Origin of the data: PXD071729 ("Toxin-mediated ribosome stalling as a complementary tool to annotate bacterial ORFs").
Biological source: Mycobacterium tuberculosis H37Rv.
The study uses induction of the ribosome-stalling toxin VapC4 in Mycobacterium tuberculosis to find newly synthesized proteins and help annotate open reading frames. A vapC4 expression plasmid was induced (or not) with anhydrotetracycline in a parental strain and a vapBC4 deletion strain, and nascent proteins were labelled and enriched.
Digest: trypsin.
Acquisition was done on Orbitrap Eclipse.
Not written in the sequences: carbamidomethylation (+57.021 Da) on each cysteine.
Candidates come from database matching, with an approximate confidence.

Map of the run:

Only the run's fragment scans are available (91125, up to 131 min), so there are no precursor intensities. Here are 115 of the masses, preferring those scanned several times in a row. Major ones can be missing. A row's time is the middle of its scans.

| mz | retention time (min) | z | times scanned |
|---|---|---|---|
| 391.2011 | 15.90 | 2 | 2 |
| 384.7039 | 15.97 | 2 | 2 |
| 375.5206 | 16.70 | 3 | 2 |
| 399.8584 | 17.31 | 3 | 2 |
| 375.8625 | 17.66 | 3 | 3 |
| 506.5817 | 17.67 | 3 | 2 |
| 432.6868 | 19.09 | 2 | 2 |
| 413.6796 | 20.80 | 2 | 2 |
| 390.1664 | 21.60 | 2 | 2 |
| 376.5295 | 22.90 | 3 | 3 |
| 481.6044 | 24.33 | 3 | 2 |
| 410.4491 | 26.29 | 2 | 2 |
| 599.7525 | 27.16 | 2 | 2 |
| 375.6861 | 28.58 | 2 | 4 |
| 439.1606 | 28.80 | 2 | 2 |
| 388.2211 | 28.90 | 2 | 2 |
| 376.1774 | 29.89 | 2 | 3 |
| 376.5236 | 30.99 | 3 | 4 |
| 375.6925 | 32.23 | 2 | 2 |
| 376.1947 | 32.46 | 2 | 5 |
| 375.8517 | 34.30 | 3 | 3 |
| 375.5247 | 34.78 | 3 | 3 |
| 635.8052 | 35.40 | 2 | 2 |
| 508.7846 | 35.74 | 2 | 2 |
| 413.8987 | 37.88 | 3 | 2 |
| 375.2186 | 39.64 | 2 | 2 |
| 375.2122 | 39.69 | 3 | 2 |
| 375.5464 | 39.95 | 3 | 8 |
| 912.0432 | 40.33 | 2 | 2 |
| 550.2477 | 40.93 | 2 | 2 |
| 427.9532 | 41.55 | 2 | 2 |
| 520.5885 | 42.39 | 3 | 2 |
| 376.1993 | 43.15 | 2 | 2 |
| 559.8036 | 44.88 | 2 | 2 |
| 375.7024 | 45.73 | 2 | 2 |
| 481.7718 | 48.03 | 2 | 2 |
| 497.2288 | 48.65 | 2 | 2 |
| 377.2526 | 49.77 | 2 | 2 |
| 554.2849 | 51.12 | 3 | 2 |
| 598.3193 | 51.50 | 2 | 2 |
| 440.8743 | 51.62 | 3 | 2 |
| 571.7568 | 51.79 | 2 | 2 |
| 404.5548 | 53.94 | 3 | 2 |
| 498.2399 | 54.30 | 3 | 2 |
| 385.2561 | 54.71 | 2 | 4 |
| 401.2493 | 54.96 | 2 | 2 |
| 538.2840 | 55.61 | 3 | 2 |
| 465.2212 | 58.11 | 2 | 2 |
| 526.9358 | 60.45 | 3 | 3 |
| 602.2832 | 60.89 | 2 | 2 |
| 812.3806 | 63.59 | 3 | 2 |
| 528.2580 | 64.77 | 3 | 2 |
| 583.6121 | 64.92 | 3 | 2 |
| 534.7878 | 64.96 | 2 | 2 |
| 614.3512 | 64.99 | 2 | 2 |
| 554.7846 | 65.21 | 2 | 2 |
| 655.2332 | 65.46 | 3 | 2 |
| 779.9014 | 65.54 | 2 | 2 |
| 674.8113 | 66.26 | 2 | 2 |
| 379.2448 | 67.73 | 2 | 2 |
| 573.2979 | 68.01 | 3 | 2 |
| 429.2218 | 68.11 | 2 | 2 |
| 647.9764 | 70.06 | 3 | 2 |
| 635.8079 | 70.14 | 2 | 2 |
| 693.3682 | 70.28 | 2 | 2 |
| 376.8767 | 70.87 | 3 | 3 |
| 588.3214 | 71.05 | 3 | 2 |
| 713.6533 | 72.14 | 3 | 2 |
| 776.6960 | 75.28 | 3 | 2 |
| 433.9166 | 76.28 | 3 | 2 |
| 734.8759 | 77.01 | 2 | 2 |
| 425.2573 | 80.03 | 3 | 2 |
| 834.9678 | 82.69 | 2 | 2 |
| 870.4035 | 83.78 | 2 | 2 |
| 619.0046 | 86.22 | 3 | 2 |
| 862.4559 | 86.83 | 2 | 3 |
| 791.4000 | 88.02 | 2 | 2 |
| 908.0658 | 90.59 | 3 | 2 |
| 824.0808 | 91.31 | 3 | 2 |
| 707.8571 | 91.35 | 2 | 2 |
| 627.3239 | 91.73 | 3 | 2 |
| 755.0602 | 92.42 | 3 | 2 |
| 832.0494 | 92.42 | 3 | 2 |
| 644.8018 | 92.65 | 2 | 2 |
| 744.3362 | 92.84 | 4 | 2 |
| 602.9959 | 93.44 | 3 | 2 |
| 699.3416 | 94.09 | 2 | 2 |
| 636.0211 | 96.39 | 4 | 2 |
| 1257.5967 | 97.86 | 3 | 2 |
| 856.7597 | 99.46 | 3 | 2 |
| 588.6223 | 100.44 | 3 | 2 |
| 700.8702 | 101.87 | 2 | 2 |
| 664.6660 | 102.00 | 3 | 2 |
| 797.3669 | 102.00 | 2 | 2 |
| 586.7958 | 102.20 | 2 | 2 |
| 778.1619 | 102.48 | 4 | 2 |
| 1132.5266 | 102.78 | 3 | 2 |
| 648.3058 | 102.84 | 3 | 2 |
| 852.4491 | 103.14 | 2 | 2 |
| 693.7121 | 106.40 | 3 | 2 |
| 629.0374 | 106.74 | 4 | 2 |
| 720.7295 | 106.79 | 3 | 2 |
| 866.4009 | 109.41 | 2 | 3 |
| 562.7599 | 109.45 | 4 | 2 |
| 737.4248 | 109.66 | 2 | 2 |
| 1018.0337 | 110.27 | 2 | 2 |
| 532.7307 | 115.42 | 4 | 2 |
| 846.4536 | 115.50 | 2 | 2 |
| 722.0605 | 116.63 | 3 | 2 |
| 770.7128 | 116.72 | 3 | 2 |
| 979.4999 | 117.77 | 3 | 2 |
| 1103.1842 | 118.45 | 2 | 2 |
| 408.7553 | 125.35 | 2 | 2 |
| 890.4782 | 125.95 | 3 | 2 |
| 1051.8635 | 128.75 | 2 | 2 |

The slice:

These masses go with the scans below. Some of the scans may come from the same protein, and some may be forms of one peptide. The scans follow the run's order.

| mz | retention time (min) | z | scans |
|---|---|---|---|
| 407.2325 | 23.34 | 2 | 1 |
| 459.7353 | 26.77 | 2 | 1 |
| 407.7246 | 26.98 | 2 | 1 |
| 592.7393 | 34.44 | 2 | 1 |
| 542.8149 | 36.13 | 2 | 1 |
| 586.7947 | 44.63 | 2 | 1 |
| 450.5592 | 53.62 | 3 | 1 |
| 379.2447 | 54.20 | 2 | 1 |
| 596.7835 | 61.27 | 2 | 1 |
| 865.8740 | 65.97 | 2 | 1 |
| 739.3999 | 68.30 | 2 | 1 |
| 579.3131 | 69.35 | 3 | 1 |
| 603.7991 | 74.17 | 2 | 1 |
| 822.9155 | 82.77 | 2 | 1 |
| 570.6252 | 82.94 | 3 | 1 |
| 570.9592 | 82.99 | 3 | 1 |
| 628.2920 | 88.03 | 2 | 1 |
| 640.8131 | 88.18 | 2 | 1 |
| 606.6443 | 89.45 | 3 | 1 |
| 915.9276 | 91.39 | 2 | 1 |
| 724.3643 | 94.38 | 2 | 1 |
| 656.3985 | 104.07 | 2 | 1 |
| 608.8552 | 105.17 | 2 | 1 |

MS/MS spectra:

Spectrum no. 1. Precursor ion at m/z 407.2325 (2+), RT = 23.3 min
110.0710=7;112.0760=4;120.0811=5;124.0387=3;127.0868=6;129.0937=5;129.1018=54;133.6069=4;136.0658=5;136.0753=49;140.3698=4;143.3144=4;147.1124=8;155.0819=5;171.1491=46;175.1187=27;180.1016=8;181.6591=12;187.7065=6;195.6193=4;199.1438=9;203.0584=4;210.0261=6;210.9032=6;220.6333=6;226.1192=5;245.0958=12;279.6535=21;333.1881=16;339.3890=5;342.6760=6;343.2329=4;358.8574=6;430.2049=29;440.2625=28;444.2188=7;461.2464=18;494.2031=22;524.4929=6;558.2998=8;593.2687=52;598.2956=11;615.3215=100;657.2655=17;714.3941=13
Rank 1: VVGPQGTR (prob. 99%)
Source protein: Peptide synthetase (MT2448, Q7D791)
Matched peaks: 127.0868 -> int. GP-CO, 155.0819 -> int. GP, 171.1491 -> a2, 175.1187 -> y1, 199.1438 -> b2, 226.1192 -> int. PQ, 279.6535 -> y5²⁺, 333.1881 -> y3, 444.2188 -> y4-NH3, 461.2464 -> y4, 558.2998 -> y5, 598.2956 -> y6-NH3, 615.3215 -> y6, 714.3941 -> y7

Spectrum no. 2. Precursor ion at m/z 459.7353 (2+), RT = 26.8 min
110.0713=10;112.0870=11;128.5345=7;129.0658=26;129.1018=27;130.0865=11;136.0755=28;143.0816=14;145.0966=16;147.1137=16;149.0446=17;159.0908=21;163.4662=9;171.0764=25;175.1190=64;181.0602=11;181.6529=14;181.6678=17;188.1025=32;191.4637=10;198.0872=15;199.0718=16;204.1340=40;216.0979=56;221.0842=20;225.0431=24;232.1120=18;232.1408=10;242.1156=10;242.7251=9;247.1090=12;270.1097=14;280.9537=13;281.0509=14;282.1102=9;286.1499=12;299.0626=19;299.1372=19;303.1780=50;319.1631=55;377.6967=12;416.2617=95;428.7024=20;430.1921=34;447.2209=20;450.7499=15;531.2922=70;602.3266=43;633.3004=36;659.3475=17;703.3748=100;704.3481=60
Rank 1: TNTADIGAR (prob. 99%)
Source protein: Peptide synthetase (MT2448, Q7D791)
Matched peaks: 112.0870 -> imm(R-NH3), 129.0658 -> int. GA, 175.1190 -> y1, 188.1025 -> a2, 198.0872 -> b2-H2O, 199.0718 -> b2-NH3, 216.0979 -> b2, 286.1499 -> y3-NH3, 299.1372 -> b3-H2O, 303.1780 -> y3, 416.2617 -> y4, 531.2922 -> y5, 602.3266 -> y6, 703.3748 -> y7

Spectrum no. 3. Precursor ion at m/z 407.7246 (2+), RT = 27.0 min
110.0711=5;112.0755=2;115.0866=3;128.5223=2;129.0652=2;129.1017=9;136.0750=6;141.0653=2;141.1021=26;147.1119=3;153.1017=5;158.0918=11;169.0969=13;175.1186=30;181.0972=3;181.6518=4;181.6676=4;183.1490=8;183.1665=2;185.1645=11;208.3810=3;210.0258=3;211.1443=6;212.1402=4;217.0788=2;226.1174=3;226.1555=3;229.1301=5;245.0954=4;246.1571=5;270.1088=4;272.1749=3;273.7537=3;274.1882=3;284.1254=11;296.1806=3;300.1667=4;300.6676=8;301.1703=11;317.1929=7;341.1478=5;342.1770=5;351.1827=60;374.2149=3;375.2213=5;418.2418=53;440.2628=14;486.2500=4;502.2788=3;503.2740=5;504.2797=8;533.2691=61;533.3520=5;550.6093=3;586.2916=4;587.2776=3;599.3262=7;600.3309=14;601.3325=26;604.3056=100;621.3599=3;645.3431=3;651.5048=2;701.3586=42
Rank 1: LPADTAAR (prob. 99%)
Source protein: Peptide synthetase (MT2448, Q7D791)
Matched peaks: 141.1021 -> int. PA-CO, 158.0918 -> y1-NH3, 169.0969 -> int. PA, 175.1186 -> y1, 183.1490 -> a2, 211.1443 -> b2, 229.1301 -> y2-NH3, 246.1571 -> y2, 284.1254 -> int. PAD, 300.1667 -> y3-NH3, 317.1929 -> y3, 342.1770 -> y7-H2O²⁺, 351.1827 -> y7²⁺, 418.2418 -> y4, 533.2691 -> y5, 586.2916 -> y6-H2O, 587.2776 -> y6-NH3, 604.3056 -> y6, 701.3586 -> y7

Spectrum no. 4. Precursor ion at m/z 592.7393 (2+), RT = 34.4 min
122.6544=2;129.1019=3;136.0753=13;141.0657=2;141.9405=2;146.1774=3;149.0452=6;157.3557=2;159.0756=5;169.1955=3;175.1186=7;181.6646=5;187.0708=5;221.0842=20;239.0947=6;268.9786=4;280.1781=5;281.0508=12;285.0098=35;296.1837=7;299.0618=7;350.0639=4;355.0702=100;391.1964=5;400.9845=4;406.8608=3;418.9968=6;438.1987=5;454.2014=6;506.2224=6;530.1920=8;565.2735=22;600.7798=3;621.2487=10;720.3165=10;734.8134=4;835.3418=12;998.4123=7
Rank 1: GEYDVDDTDR (prob. 99%)
Source protein: Peptide synthetase (MT2448, Q7D791)
Matched peaks: 136.0753 -> imm(Y), 159.0756 -> a2, 175.1186 -> y1, 187.0708 -> b2, 391.1964 -> y3, 506.2224 -> y4, 621.2487 -> y5, 720.3165 -> y6, 835.3418 -> y7, 998.4123 -> y8

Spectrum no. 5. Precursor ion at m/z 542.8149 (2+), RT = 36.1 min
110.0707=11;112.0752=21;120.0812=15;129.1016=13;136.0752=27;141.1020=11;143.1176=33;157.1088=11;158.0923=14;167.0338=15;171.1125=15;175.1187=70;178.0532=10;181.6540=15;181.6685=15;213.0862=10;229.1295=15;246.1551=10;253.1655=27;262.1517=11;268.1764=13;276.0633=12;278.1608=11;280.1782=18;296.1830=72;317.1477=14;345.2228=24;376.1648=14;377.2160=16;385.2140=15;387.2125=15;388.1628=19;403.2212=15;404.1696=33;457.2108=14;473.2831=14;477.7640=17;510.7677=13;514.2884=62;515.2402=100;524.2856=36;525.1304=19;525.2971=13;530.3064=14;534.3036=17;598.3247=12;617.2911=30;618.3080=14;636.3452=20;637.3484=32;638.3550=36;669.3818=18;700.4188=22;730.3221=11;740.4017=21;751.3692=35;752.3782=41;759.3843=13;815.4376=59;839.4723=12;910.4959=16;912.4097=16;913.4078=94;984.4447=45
Rank 1: LRDAVNAVAR (prob. 99%)
Source protein: Peptide synthetase (MT2448, Q7D791)
Matched peaks: 157.1088 -> y1-H2O, 158.0923 -> y1-NH3, 175.1187 -> y1, 229.1295 -> y2-NH3, 246.1551 -> y2, 253.1655 -> b2-NH3, 278.1608 -> b5²⁺, 345.2228 -> y3, 385.2140 -> b3, 477.7640 -> y9-NH3²⁺, 530.3064 -> y5, 534.3036 -> p-NH3²⁺, 700.4188 -> y7, 740.4017 -> b7, 815.4376 -> y8, 839.4723 -> b8, 910.4959 -> b9

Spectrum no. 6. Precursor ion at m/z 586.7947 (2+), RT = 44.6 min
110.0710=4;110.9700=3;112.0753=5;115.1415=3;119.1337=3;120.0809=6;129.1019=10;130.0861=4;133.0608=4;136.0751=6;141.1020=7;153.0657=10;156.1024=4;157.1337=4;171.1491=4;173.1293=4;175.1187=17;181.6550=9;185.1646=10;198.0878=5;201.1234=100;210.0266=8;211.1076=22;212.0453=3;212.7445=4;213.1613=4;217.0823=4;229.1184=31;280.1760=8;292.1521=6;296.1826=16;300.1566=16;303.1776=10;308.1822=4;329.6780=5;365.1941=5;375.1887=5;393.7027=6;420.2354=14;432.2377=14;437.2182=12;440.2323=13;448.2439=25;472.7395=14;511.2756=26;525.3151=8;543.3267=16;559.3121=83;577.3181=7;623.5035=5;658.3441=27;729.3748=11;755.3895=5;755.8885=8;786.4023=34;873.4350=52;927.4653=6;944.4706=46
Rank 1: DIASGAFAHQR (prob. 99%)
Source protein: Peptide synthetase (MT2448, Q7D791)
Matched peaks: 110.0710 -> imm(H), 120.0809 -> imm(F), 175.1187 -> y1, 201.1234 -> a2, 211.1076 -> b2-H2O, 229.1184 -> b2, 300.1566 -> b3, 303.1776 -> y2, 329.6780 -> y5²⁺, 365.1941 -> y6²⁺, 393.7027 -> y7²⁺, 437.2182 -> y8²⁺, 440.2323 -> y3, 472.7395 -> y9²⁺, 511.2756 -> y4, 658.3441 -> y5, 729.3748 -> y6, 786.4023 -> y7, 873.4350 -> y8, 944.4706 -> y9

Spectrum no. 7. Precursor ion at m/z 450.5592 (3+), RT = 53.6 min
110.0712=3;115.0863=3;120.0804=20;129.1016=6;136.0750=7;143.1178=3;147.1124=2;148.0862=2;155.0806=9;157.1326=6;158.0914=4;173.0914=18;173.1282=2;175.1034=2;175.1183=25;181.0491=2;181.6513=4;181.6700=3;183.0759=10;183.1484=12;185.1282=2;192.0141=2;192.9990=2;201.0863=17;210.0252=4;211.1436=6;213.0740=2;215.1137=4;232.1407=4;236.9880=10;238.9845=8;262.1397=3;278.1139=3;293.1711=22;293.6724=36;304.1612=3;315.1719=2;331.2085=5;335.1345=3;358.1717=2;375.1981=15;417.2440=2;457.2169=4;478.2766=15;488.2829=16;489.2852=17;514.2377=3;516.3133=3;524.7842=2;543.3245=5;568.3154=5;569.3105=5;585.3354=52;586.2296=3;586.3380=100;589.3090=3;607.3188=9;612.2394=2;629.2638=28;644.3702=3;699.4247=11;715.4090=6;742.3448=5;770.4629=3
Rank 1: RNADGDIEFVGR as its M+1 isotope (prob. 99%)
Source protein: Peptide synthetase (MT2448, Q7D791)
Matched peaks: 120.0804 -> imm(F), 158.0914 -> y1-NH3, 175.1183 -> y1, 215.1137 -> y2-NH3, 232.1407 -> y2, 304.1612 -> y5²⁺, 331.2085 -> y3, 457.2169 -> b4, 478.2766 -> y4, 514.2377 -> b5, 589.3090 -> y5-H2O, 607.3188 -> y5, 612.2394 -> b6-NH3, 629.2638 -> b6, 742.3448 -> b7

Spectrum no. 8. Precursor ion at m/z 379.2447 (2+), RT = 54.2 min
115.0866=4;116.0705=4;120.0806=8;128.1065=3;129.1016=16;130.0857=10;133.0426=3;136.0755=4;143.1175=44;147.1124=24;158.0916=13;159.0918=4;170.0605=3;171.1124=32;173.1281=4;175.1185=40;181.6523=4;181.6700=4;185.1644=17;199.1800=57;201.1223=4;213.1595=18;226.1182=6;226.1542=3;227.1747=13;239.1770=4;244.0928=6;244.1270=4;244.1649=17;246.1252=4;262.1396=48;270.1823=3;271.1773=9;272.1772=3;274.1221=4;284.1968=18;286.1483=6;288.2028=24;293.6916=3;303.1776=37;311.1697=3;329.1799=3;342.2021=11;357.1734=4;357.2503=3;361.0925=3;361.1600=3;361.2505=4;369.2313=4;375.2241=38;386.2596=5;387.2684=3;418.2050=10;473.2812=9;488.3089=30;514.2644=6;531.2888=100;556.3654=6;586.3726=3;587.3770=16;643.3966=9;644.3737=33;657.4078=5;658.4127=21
Rank 1: VAVLLDK (prob. 99%)
Source protein: Peptide synthetase (MT2448, Q7D791)
Matched peaks: 129.1016 -> y1-H2O, 130.0857 -> y1-NH3, 143.1175 -> a2, 147.1124 -> y1, 171.1124 -> b2, 244.1270 -> y2-H2O, 262.1396 -> y2, 270.1823 -> b3, 284.1968 -> int. AVL, 342.2021 -> int. LLD, 375.2241 -> y3, 488.3089 -> y4, 587.3770 -> y5, 658.4127 -> y6

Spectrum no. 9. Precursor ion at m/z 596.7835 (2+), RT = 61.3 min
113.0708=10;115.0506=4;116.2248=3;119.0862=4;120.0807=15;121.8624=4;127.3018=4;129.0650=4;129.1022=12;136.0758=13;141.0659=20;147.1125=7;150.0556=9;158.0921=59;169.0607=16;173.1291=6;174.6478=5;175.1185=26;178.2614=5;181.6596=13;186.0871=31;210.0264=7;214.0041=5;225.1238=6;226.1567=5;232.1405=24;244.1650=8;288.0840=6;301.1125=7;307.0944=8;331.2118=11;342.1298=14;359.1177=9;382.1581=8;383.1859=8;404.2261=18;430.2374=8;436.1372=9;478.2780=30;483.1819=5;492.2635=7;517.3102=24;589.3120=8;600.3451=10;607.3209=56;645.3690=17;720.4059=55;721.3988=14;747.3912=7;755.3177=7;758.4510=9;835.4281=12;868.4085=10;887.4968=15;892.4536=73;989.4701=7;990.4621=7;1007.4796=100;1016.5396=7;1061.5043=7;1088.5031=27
Rank 1: NADGDIEFVGR (prob. 99%)
Source protein: Peptide synthetase (MT2448, Q7D791)
Matched peaks: 120.0807 -> imm(F), 158.0921 -> a2, 169.0607 -> b2-NH3, 175.1185 -> y1, 186.0871 -> b2, 232.1405 -> y2, 288.0840 -> int. DGD, 301.1125 -> b3, 331.2118 -> y3, 359.1177 -> int. ADGD, 478.2780 -> y4, 589.3120 -> y5-H2O, 607.3209 -> y5, 720.4059 -> y6, 835.4281 -> y7, 892.4536 -> y8, 989.4701 -> y9-H2O, 990.4621 -> y9-NH3, 1007.4796 -> y9

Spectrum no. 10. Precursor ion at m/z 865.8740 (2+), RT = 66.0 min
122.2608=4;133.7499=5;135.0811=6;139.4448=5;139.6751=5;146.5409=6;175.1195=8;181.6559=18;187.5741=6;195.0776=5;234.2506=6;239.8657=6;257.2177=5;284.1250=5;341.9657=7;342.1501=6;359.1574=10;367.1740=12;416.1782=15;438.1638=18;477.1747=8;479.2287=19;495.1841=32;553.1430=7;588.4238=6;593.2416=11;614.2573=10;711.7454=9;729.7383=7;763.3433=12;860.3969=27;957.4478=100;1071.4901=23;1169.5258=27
Rank 1: EPDGGGFNPPGIECER (prob. 90%)
Source protein: Peptide synthetase (MT2448, Q7D791)
Matched peaks: 175.1195 -> y1, 438.1638 -> b5-H2O, 479.2287 -> y8²⁺, 495.1841 -> b6-H2O, 593.2416 -> y4, 763.3433 -> y6, 860.3969 -> y7, 957.4478 -> y8, 1071.4901 -> y9

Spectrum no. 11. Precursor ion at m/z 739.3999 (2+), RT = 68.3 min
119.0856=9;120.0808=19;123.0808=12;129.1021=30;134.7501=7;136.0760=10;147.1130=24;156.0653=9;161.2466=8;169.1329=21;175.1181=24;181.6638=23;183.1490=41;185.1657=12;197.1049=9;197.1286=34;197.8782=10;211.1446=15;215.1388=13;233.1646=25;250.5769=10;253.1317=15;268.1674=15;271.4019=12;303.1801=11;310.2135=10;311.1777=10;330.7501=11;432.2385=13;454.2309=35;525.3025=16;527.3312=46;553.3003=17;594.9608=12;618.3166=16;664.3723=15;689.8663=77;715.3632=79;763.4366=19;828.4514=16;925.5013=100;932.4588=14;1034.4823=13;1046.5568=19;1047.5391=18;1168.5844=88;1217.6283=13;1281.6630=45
Rank 1: VPIGGEPLPGEVADK (prob. 99%)
Source protein: Peptide synthetase (MT2448, Q7D791)
Matched peaks: 129.1021 -> y1-H2O, 147.1130 -> y1, 169.1329 -> a2, 183.1490 -> int. PI-CO, 197.1286 -> b2, 211.1446 -> int. PI, 268.1674 -> int. PIG, 310.2135 -> b3, 454.2309 -> int. PIGGE, 525.3025 -> a6, 553.3003 -> b6, 618.3166 -> y6, 689.8663 -> y14²⁺, 715.3632 -> y7, 763.4366 -> b8, 828.4514 -> y8, 925.5013 -> y9, 1046.5568 -> b11, 1168.5844 -> y12, 1281.6630 -> y13

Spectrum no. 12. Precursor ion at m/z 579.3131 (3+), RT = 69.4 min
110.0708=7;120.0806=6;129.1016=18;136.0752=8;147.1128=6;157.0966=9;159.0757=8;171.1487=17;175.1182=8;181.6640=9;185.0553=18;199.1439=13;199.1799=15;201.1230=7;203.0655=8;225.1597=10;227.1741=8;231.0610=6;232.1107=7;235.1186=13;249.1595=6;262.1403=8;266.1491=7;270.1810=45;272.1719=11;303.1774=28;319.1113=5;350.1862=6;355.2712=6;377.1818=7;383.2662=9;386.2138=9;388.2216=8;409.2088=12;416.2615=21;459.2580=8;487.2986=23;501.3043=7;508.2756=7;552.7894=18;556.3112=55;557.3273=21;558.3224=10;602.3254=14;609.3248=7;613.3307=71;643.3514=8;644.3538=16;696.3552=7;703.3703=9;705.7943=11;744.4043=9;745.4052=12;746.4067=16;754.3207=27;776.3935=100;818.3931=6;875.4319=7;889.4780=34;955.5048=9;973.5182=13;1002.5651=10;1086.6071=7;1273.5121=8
Relative to scan 2, this peptide measures about 817.46 Da heavier. Recurring here: scan 2's y1, y3, y4, y6 and y7.
Rank 1: KWTFRVTNTADIGAR (prob. 90%)
Source protein: Peptide synthetase (MT2448, Q7D791)
Matched peaks: 120.0806 -> imm(F), 175.1182 -> y1, 266.1491 -> y5²⁺, 303.1774 -> y3, 409.2088 -> y8²⁺, 416.2615 -> y4, 508.2756 -> b8-H2O²⁺, 602.3254 -> y6, 703.3703 -> y7

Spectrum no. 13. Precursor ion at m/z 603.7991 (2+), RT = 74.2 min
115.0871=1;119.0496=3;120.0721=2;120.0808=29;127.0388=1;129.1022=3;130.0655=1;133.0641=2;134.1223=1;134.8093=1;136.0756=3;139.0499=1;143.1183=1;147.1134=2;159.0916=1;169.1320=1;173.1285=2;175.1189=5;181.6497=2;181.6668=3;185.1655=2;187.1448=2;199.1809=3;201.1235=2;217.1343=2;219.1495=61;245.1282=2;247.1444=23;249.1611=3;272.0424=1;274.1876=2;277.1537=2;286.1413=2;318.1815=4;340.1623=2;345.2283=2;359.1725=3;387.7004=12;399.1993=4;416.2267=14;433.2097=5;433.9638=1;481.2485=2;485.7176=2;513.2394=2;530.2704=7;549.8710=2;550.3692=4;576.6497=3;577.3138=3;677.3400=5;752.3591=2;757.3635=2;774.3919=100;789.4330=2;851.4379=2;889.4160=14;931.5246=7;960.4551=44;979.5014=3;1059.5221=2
Rank 1: FVADPFNPGSR (prob. 99%)
Source protein: Peptide synthetase (MT2448, Q7D791)
Matched peaks: 120.0808 -> imm(F), 175.1189 -> y1, 219.1495 -> a2, 245.1282 -> y2-NH3, 247.1444 -> b2, 286.1413 -> int. VAD, 318.1815 -> b3, 359.1725 -> int. PFN, 387.7004 -> y7²⁺, 399.1993 -> y4-NH3, 416.2267 -> y4, 433.2097 -> b4, 513.2394 -> y5-NH3, 677.3400 -> b6, 757.3635 -> y7-NH3, 774.3919 -> y7, 889.4160 -> y8, 960.4551 -> y9, 1059.5221 -> y10

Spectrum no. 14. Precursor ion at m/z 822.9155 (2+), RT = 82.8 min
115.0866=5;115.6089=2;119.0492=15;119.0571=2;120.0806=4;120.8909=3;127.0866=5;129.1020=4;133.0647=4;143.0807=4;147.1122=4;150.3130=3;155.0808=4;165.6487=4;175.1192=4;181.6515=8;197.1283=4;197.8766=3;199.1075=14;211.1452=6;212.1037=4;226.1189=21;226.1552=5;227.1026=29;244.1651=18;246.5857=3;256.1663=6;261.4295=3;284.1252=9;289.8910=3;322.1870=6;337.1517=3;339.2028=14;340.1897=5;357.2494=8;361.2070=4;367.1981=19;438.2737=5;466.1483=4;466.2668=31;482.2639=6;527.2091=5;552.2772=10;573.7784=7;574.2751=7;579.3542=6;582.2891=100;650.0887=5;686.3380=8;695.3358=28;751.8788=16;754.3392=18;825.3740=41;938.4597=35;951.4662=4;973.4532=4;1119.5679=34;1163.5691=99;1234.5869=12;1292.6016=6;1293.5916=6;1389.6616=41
Rank 1: AALPEPQIASDTEFR (prob. 99%)
Source protein: Peptide synthetase (MT2448, Q7D791)
Matched peaks: 115.0866 -> a2, 120.0806 -> imm(F), 143.0807 -> b2, 175.1192 -> y1, 199.1075 -> int. PE-CO, 211.1452 -> int. LP, 226.1189 -> int. PQ, 227.1026 -> int. PE, 256.1663 -> b3, 322.1870 -> y2, 339.2028 -> int. PQI, 340.1897 -> int. LPE, 482.2639 -> b5, 552.2772 -> y4, 573.7784 -> y10-NH3²⁺, 574.2751 -> y10-NH3²⁺ iso1, 582.2891 -> y10²⁺, 695.3358 -> y12²⁺, 751.8788 -> y13²⁺, 754.3392 -> y6, 825.3740 -> y7, 938.4597 -> y8, 1163.5691 -> y10, 1292.6016 -> y11, 1389.6616 -> y12
Another precursor seems to contribute: GPEGADPASVAFDAVDK (2+, m/z 823.39): 147.1122 -> y1, 155.0808 -> b2, 284.1252 -> b3, 361.2070 -> y3, 527.2091 -> b6, 1119.5679 -> y11

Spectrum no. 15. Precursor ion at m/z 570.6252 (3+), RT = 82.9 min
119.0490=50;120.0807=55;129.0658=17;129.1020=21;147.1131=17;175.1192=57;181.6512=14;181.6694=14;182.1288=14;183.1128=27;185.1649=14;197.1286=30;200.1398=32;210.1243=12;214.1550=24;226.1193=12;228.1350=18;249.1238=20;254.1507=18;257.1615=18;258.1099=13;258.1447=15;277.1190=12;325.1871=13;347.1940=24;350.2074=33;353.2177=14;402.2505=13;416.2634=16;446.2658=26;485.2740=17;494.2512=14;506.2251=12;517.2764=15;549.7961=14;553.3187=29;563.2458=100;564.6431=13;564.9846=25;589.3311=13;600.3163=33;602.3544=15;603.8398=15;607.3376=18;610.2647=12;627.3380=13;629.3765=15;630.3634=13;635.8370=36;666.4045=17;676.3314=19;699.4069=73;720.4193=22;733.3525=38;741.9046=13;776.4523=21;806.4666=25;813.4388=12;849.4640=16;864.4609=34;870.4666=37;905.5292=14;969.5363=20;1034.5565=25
Rank 1: LGHWLIEQGIGSEDR (prob. 99%)
Source protein: Peptide synthetase (MT2448, Q7D791)
Matched peaks: 175.1192 -> y1, 258.1447 -> int. IGS, 494.2512 -> b4, 506.2251 -> y4, 563.2458 -> y5, 589.3311 -> b5-H2O, 607.3376 -> b5, 676.3314 -> y6, 720.4193 -> b6, 733.3525 -> y7, 849.4640 -> b7, 1034.5565 -> b9
Another precursor seems to contribute: QVLVATEVGM(+15.99)LHQLR (3+, m/z 570.65): 228.1350 -> b2, 416.2634 -> y3, 666.4045 -> y5, 813.4388 -> y6, 870.4666 -> y7, 969.5363 -> y8

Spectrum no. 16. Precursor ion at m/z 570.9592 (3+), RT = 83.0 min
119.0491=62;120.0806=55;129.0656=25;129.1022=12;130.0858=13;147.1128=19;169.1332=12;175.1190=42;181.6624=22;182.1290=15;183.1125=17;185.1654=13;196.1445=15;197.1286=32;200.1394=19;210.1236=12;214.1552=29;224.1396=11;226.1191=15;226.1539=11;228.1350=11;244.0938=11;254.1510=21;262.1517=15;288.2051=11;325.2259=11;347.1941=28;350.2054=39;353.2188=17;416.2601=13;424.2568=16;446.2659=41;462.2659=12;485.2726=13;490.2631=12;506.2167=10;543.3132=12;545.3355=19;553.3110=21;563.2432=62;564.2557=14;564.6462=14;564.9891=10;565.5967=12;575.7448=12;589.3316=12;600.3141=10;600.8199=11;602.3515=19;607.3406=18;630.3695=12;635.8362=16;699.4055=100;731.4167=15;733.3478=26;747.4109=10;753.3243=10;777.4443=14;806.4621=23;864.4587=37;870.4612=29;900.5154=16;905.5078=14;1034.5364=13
Rank 1: LGHWLIEQGIGSEDR as its M+1 isotope (prob. 85%)
Source protein: Peptide synthetase (MT2448, Q7D791)
Matched peaks: 175.1190 -> y1, 506.2167 -> y4, 563.2432 -> y5, 589.3316 -> b5-H2O, 607.3406 -> b5, 733.3478 -> y7, 1034.5364 -> b9

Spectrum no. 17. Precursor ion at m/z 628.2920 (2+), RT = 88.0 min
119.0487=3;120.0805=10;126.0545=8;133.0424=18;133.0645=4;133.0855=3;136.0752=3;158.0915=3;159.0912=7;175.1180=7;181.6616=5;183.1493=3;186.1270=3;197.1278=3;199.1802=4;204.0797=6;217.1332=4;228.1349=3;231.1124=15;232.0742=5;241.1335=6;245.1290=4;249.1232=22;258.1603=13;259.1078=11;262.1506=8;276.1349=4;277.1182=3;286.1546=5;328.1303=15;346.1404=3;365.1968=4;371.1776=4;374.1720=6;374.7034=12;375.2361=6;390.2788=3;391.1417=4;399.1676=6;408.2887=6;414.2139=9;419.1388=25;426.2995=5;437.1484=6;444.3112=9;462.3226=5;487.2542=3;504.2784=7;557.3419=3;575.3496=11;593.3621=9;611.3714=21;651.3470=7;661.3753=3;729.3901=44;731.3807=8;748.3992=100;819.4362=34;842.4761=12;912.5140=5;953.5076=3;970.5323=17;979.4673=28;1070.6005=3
Rank 1: EFCAPFELSR (prob. 99%)
Source protein: Peptide synthetase (MT2448, Q7D791)
Matched peaks: 120.0805 -> imm(F), 133.0424 -> imm(C(cam)), 158.0915 -> y1-NH3, 175.1180 -> y1, 204.0797 -> int. CA-CO, 217.1332 -> int. PF-CO, 232.0742 -> int. CA, 245.1290 -> int. PF, 249.1232 -> a2, 259.1078 -> b2-H2O, 262.1506 -> y2, 277.1182 -> b2, 374.1720 -> int. PFE, 374.7034 -> y6²⁺, 375.2361 -> y3, 419.1388 -> b3-H2O, 437.1484 -> b3, 487.2542 -> y4-NH3, 504.2784 -> y4, 651.3470 -> y5, 748.3992 -> y6, 819.4362 -> y7, 979.4673 -> y8
Another precursor seems to contribute: WVQLPLAEGSR (2+, m/z 628.34): 286.1546 -> b2, 414.2139 -> b3, 729.3901 -> y7, 842.4761 -> y8, 970.5323 -> y9

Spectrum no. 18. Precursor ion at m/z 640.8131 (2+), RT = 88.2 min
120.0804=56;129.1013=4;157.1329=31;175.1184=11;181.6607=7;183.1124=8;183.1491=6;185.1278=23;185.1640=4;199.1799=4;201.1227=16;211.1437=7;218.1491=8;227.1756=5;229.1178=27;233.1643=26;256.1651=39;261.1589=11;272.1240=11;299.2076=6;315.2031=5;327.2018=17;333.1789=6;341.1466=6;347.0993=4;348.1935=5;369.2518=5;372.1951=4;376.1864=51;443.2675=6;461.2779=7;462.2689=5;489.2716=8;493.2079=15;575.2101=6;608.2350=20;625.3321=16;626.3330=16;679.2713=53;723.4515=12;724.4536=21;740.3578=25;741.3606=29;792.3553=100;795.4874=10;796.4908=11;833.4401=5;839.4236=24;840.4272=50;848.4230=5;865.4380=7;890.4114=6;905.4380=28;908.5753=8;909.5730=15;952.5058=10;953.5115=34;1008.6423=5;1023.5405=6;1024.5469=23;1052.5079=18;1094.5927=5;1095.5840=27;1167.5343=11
Rank 1: LDFILADCDAK (prob. 99%)
Source protein: Peptide synthetase (MT2448, Q7D791)
Matched peaks: 120.0804 -> imm(F), 129.1013 -> y1-H2O, 201.1227 -> a2, 218.1491 -> y2, 229.1178 -> b2, 333.1789 -> y3, 347.0993 -> int. ADC, 348.1935 -> a3, 376.1864 -> b3, 461.2779 -> a4, 489.2716 -> b4, 493.2079 -> y4, 608.2350 -> y5, 679.2713 -> y6, 792.3553 -> y7, 905.4380 -> y8, 1052.5079 -> y9, 1167.5343 -> y10
Another precursor seems to contribute: ALAALVDYTVSR (2+, m/z 639.86): 175.1184 -> y1, 185.1278 -> b2, 256.1651 -> b3, 327.2018 -> b4, 462.2689 -> y4, 625.3321 -> y5, 740.3578 -> y6, 839.4236 -> y7, 952.5058 -> y8, 1023.5405 -> y9

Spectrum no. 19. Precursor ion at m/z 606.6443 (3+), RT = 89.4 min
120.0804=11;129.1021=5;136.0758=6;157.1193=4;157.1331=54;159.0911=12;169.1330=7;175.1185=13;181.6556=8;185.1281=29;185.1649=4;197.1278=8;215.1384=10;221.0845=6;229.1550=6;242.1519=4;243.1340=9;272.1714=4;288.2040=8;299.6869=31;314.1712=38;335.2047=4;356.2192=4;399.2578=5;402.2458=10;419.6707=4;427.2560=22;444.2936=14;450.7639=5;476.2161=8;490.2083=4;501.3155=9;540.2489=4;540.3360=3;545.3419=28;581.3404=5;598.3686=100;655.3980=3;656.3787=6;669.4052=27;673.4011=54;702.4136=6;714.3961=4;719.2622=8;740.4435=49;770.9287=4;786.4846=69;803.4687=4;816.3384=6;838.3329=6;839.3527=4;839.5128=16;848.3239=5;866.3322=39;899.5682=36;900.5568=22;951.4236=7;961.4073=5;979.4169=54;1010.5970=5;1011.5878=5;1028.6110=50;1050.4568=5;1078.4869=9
Rank 1: YTHSDDFLVAAPVLNR (prob. 99%)
Source protein: Peptide synthetase (MT2448, Q7D791)
Matched peaks: 120.0804 -> imm(F), 136.0758 -> imm(Y), 169.1330 -> int. PV-CO, 175.1185 -> y1, 197.1278 -> int. PV, 242.1519 -> int. VAA, 299.6869 -> y5²⁺, 335.2047 -> y6²⁺, 402.2458 -> y3, 490.2083 -> b8²⁺, 501.3155 -> y4, 581.3404 -> y5-NH3, 598.3686 -> y5, 669.4052 -> y6, 719.2622 -> b6, 740.4435 -> y7, 838.3329 -> a7, 839.5128 -> y8, 848.3239 -> b7-H2O, 866.3322 -> b7, 951.4236 -> a8, 961.4073 -> b8-H2O, 979.4169 -> b8, 1078.4869 -> b9
Another precursor seems to contribute: AIEILQTGVIR (2+, m/z 606.87): 185.1281 -> b2, 288.2040 -> y2, 314.1712 -> b3, 427.2560 -> b4, 444.2936 -> y4, 540.3360 -> b5, 545.3419 -> y5, 673.4011 -> y6, 786.4846 -> y7, 899.5682 -> y8, 1028.6110 -> y9

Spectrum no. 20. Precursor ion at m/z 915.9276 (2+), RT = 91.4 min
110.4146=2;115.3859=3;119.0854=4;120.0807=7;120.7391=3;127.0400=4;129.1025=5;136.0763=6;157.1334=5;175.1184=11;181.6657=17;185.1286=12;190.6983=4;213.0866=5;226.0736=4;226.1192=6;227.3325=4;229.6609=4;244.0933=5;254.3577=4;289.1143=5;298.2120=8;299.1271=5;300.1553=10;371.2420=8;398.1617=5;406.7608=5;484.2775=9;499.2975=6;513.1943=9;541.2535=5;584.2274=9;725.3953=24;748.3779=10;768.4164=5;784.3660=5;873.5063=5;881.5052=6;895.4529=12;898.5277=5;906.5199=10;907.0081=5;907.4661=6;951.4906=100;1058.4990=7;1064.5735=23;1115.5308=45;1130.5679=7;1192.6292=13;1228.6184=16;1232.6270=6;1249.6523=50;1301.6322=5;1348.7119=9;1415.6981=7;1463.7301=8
Rank 1: GAGTEDAIGYFGNTVAMR as its M+1 isotope (prob. 90%)
Source protein: Peptide synthetase (MT2448, Q7D791)
Matched peaks: 120.0807 -> imm(F), 136.0763 -> imm(Y), 175.1184 -> y1, 300.1553 -> int. DAI, 398.1617 -> b5-H2O, 513.1943 -> b6-H2O, 584.2274 -> b7-H2O, 748.3779 -> y7, 895.4529 -> y8, 1058.4990 -> y9, 1115.5308 -> y10, 1228.6184 -> y11

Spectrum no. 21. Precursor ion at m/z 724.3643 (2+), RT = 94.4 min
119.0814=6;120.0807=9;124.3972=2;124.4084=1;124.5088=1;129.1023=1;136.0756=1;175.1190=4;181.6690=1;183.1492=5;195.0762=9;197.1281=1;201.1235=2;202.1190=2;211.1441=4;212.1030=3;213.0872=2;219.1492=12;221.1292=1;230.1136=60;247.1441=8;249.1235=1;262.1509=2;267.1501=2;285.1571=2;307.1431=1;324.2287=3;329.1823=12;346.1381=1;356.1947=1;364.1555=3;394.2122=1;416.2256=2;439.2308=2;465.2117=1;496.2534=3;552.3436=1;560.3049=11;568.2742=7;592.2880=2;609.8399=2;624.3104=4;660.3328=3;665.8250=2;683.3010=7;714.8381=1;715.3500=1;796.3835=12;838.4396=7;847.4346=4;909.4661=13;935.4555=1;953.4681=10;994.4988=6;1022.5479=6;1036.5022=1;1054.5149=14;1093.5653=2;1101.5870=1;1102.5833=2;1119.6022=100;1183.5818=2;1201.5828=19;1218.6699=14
Rank 1: VFFTDLTQAYSR (prob. 99%)
Source protein: Peptide synthetase (MT2448, Q7D791)
Matched peaks: 120.0807 -> imm(F), 136.0756 -> imm(Y), 175.1190 -> y1, 219.1492 -> a2, 247.1441 -> b2, 262.1509 -> y2, 394.2122 -> b3, 496.2534 -> y4, 624.3104 -> y5, 665.8250 -> y11-H2O²⁺, 838.4396 -> y7, 935.4555 -> b8-NH3, 953.4681 -> y8, 1036.5022 -> y9-H2O, 1054.5149 -> y9, 1183.5818 -> y10-H2O, 1201.5828 -> y10
Another precursor seems to contribute: TQVPLLLDEYTR (2+, m/z 724.39): 230.1136 -> b2, 329.1823 -> b3, 439.2308 -> y3, 568.2742 -> y4, 683.3010 -> y5, 796.3835 -> y6, 909.4661 -> y7, 1022.5479 -> y8, 1119.6022 -> y9, 1218.6699 -> y10

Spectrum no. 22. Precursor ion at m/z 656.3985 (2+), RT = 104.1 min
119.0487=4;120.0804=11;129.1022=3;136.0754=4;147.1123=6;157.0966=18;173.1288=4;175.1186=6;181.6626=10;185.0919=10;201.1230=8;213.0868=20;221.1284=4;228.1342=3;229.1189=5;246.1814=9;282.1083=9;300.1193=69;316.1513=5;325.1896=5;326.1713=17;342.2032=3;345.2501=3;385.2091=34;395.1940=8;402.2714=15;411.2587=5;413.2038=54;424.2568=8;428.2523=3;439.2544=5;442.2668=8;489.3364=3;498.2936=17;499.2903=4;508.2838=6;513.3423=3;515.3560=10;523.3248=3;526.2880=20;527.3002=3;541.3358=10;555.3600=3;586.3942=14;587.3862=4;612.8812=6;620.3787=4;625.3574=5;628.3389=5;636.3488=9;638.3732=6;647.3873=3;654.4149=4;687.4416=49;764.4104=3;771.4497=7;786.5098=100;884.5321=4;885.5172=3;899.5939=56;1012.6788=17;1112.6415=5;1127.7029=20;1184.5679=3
Rank 1: SPDLIVTALGVVK (prob. 99%)
Source protein: Peptide synthetase (MT2448, Q7D791)
Matched peaks: 129.1022 -> y1-H2O, 147.1123 -> y1, 157.0966 -> a2, 185.0919 -> b2, 213.0868 -> int. PD, 229.1189 -> int. DL, 246.1814 -> y2, 282.1083 -> b3-H2O, 300.1193 -> b3, 326.1713 -> int. PDL, 342.2032 -> int. DLI, 345.2501 -> y3, 385.2091 -> a4, 395.1940 -> b4-H2O, 402.2714 -> y4, 413.2038 -> b4, 439.2544 -> int. PDLI, 498.2936 -> a5, 515.3560 -> y5, 526.2880 -> b5, 586.3942 -> y6, 612.8812 -> y12²⁺, 625.3574 -> b6, 647.3873 -> p-H2O²⁺, 687.4416 -> y7, 786.5098 -> y8, 899.5939 -> y9, 1012.6788 -> y10, 1127.7029 -> y11
Another precursor seems to contribute: SIDLINQLAGLR (2+, m/z 656.88): 175.1186 -> y1, 201.1230 -> b2, 316.1513 -> b3, 771.4497 -> y7, 884.5321 -> y8, 1112.6415 -> y10

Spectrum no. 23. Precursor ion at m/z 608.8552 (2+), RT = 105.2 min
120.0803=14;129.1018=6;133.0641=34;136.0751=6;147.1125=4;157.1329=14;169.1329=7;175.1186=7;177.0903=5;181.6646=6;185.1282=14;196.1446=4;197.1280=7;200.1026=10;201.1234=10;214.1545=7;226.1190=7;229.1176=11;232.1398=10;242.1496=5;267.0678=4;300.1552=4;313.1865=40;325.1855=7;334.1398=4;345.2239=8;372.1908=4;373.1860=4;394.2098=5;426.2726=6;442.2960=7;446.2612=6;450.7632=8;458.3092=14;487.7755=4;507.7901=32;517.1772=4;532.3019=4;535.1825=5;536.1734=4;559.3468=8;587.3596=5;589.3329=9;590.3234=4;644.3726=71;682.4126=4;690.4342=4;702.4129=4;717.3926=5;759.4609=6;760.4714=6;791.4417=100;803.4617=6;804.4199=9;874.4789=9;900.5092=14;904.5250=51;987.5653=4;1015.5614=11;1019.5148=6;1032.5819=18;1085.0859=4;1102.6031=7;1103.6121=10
Rank 1: LAQLFGELLGR (prob. 99%)
Source protein: Peptide synthetase (MT2448, Q7D791)
Matched peaks: 120.0803 -> imm(F), 157.1329 -> a2, 175.1186 -> y1, 185.1282 -> b2, 200.1026 -> int. AQ, 214.1545 -> int. QL-CO, 232.1398 -> y2, 242.1496 -> int. QL, 300.1552 -> int. GEL, 313.1865 -> b3, 334.1398 -> int. FGE, 345.2239 -> y3, 426.2726 -> b4, 458.3092 -> y4, 507.7901 -> y9-H2O²⁺, 644.3726 -> y6, 791.4417 -> y7, 904.5250 -> y8, 1015.5614 -> y9-NH3, 1032.5819 -> y9, 1103.6121 -> y10

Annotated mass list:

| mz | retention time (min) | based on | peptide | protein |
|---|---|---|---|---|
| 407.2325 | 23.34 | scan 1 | VVGPQGTR | Peptide synthetase (Q7D791) |
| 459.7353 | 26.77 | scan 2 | TNTADIGAR | Peptide synthetase (Q7D791) |
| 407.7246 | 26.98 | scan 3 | LPADTAAR | Peptide synthetase (Q7D791) |
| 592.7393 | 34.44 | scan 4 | GEYDVDDTDR | Peptide synthetase (Q7D791) |
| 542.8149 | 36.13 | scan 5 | LRDAVNAVAR | Peptide synthetase (Q7D791) |
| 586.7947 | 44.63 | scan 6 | DIASGAFAHQR | Peptide synthetase (Q7D791) |
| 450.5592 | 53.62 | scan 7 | RNADGDIEFVGR as its M+1 isotope | Peptide synthetase (Q7D791) |
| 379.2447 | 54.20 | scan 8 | VAVLLDK | Peptide synthetase (Q7D791) |
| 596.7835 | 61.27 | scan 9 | NADGDIEFVGR | Peptide synthetase (Q7D791) |
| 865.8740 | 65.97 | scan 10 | EPDGGGFNPPGIECER | Peptide synthetase (Q7D791) |
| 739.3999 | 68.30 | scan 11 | VPIGGEPLPGEVADK | Peptide synthetase (Q7D791) |
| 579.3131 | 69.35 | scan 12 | KWTFRVTNTADIGAR | Peptide synthetase (Q7D791) |
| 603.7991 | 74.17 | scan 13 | FVADPFNPGSR | Peptide synthetase (Q7D791) |
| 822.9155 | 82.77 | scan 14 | AALPEPQIASDTEFR | Peptide synthetase (Q7D791) |
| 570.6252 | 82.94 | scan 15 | LGHWLIEQGIGSEDR | Peptide synthetase (Q7D791) |
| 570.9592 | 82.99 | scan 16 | LGHWLIEQGIGSEDR as its M+1 isotope | Peptide synthetase (Q7D791) |
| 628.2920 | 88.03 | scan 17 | EFCAPFELSR | Peptide synthetase (Q7D791) |
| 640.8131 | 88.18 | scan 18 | LDFILADCDAK | Peptide synthetase (Q7D791) |
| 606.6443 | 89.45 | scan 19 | YTHSDDFLVAAPVLNR | Peptide synthetase (Q7D791) |
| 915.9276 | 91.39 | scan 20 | GAGTEDAIGYFGNTVAMR as its M+1 isotope | Peptide synthetase (Q7D791) |
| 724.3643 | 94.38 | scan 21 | VFFTDLTQAYSR | Peptide synthetase (Q7D791) |
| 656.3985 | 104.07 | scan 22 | SPDLIVTALGVVK | Peptide synthetase (Q7D791) |
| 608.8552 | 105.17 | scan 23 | LAQLFGELLGR | Peptide synthetase (Q7D791) |

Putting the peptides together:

- Scans 1, 2, 3, 4, 5, 6, 7, 8, 9, 10, 11, 12, 13, 14, 15, 16, 17, 18, 19, 20, 21, 22 and 23: 22 peptides of Peptide synthetase (MT2448, Q7D791). These scans cover residues 52-66, 136-145, 198-207, 241-252, 315-322, 349-382, 400-410, 440-455, 582-616, 633-643, 707-716, 793-807, 834-841, 894-904, 914-925, 1026-1040 and 1050-1060 of its 1787 residues.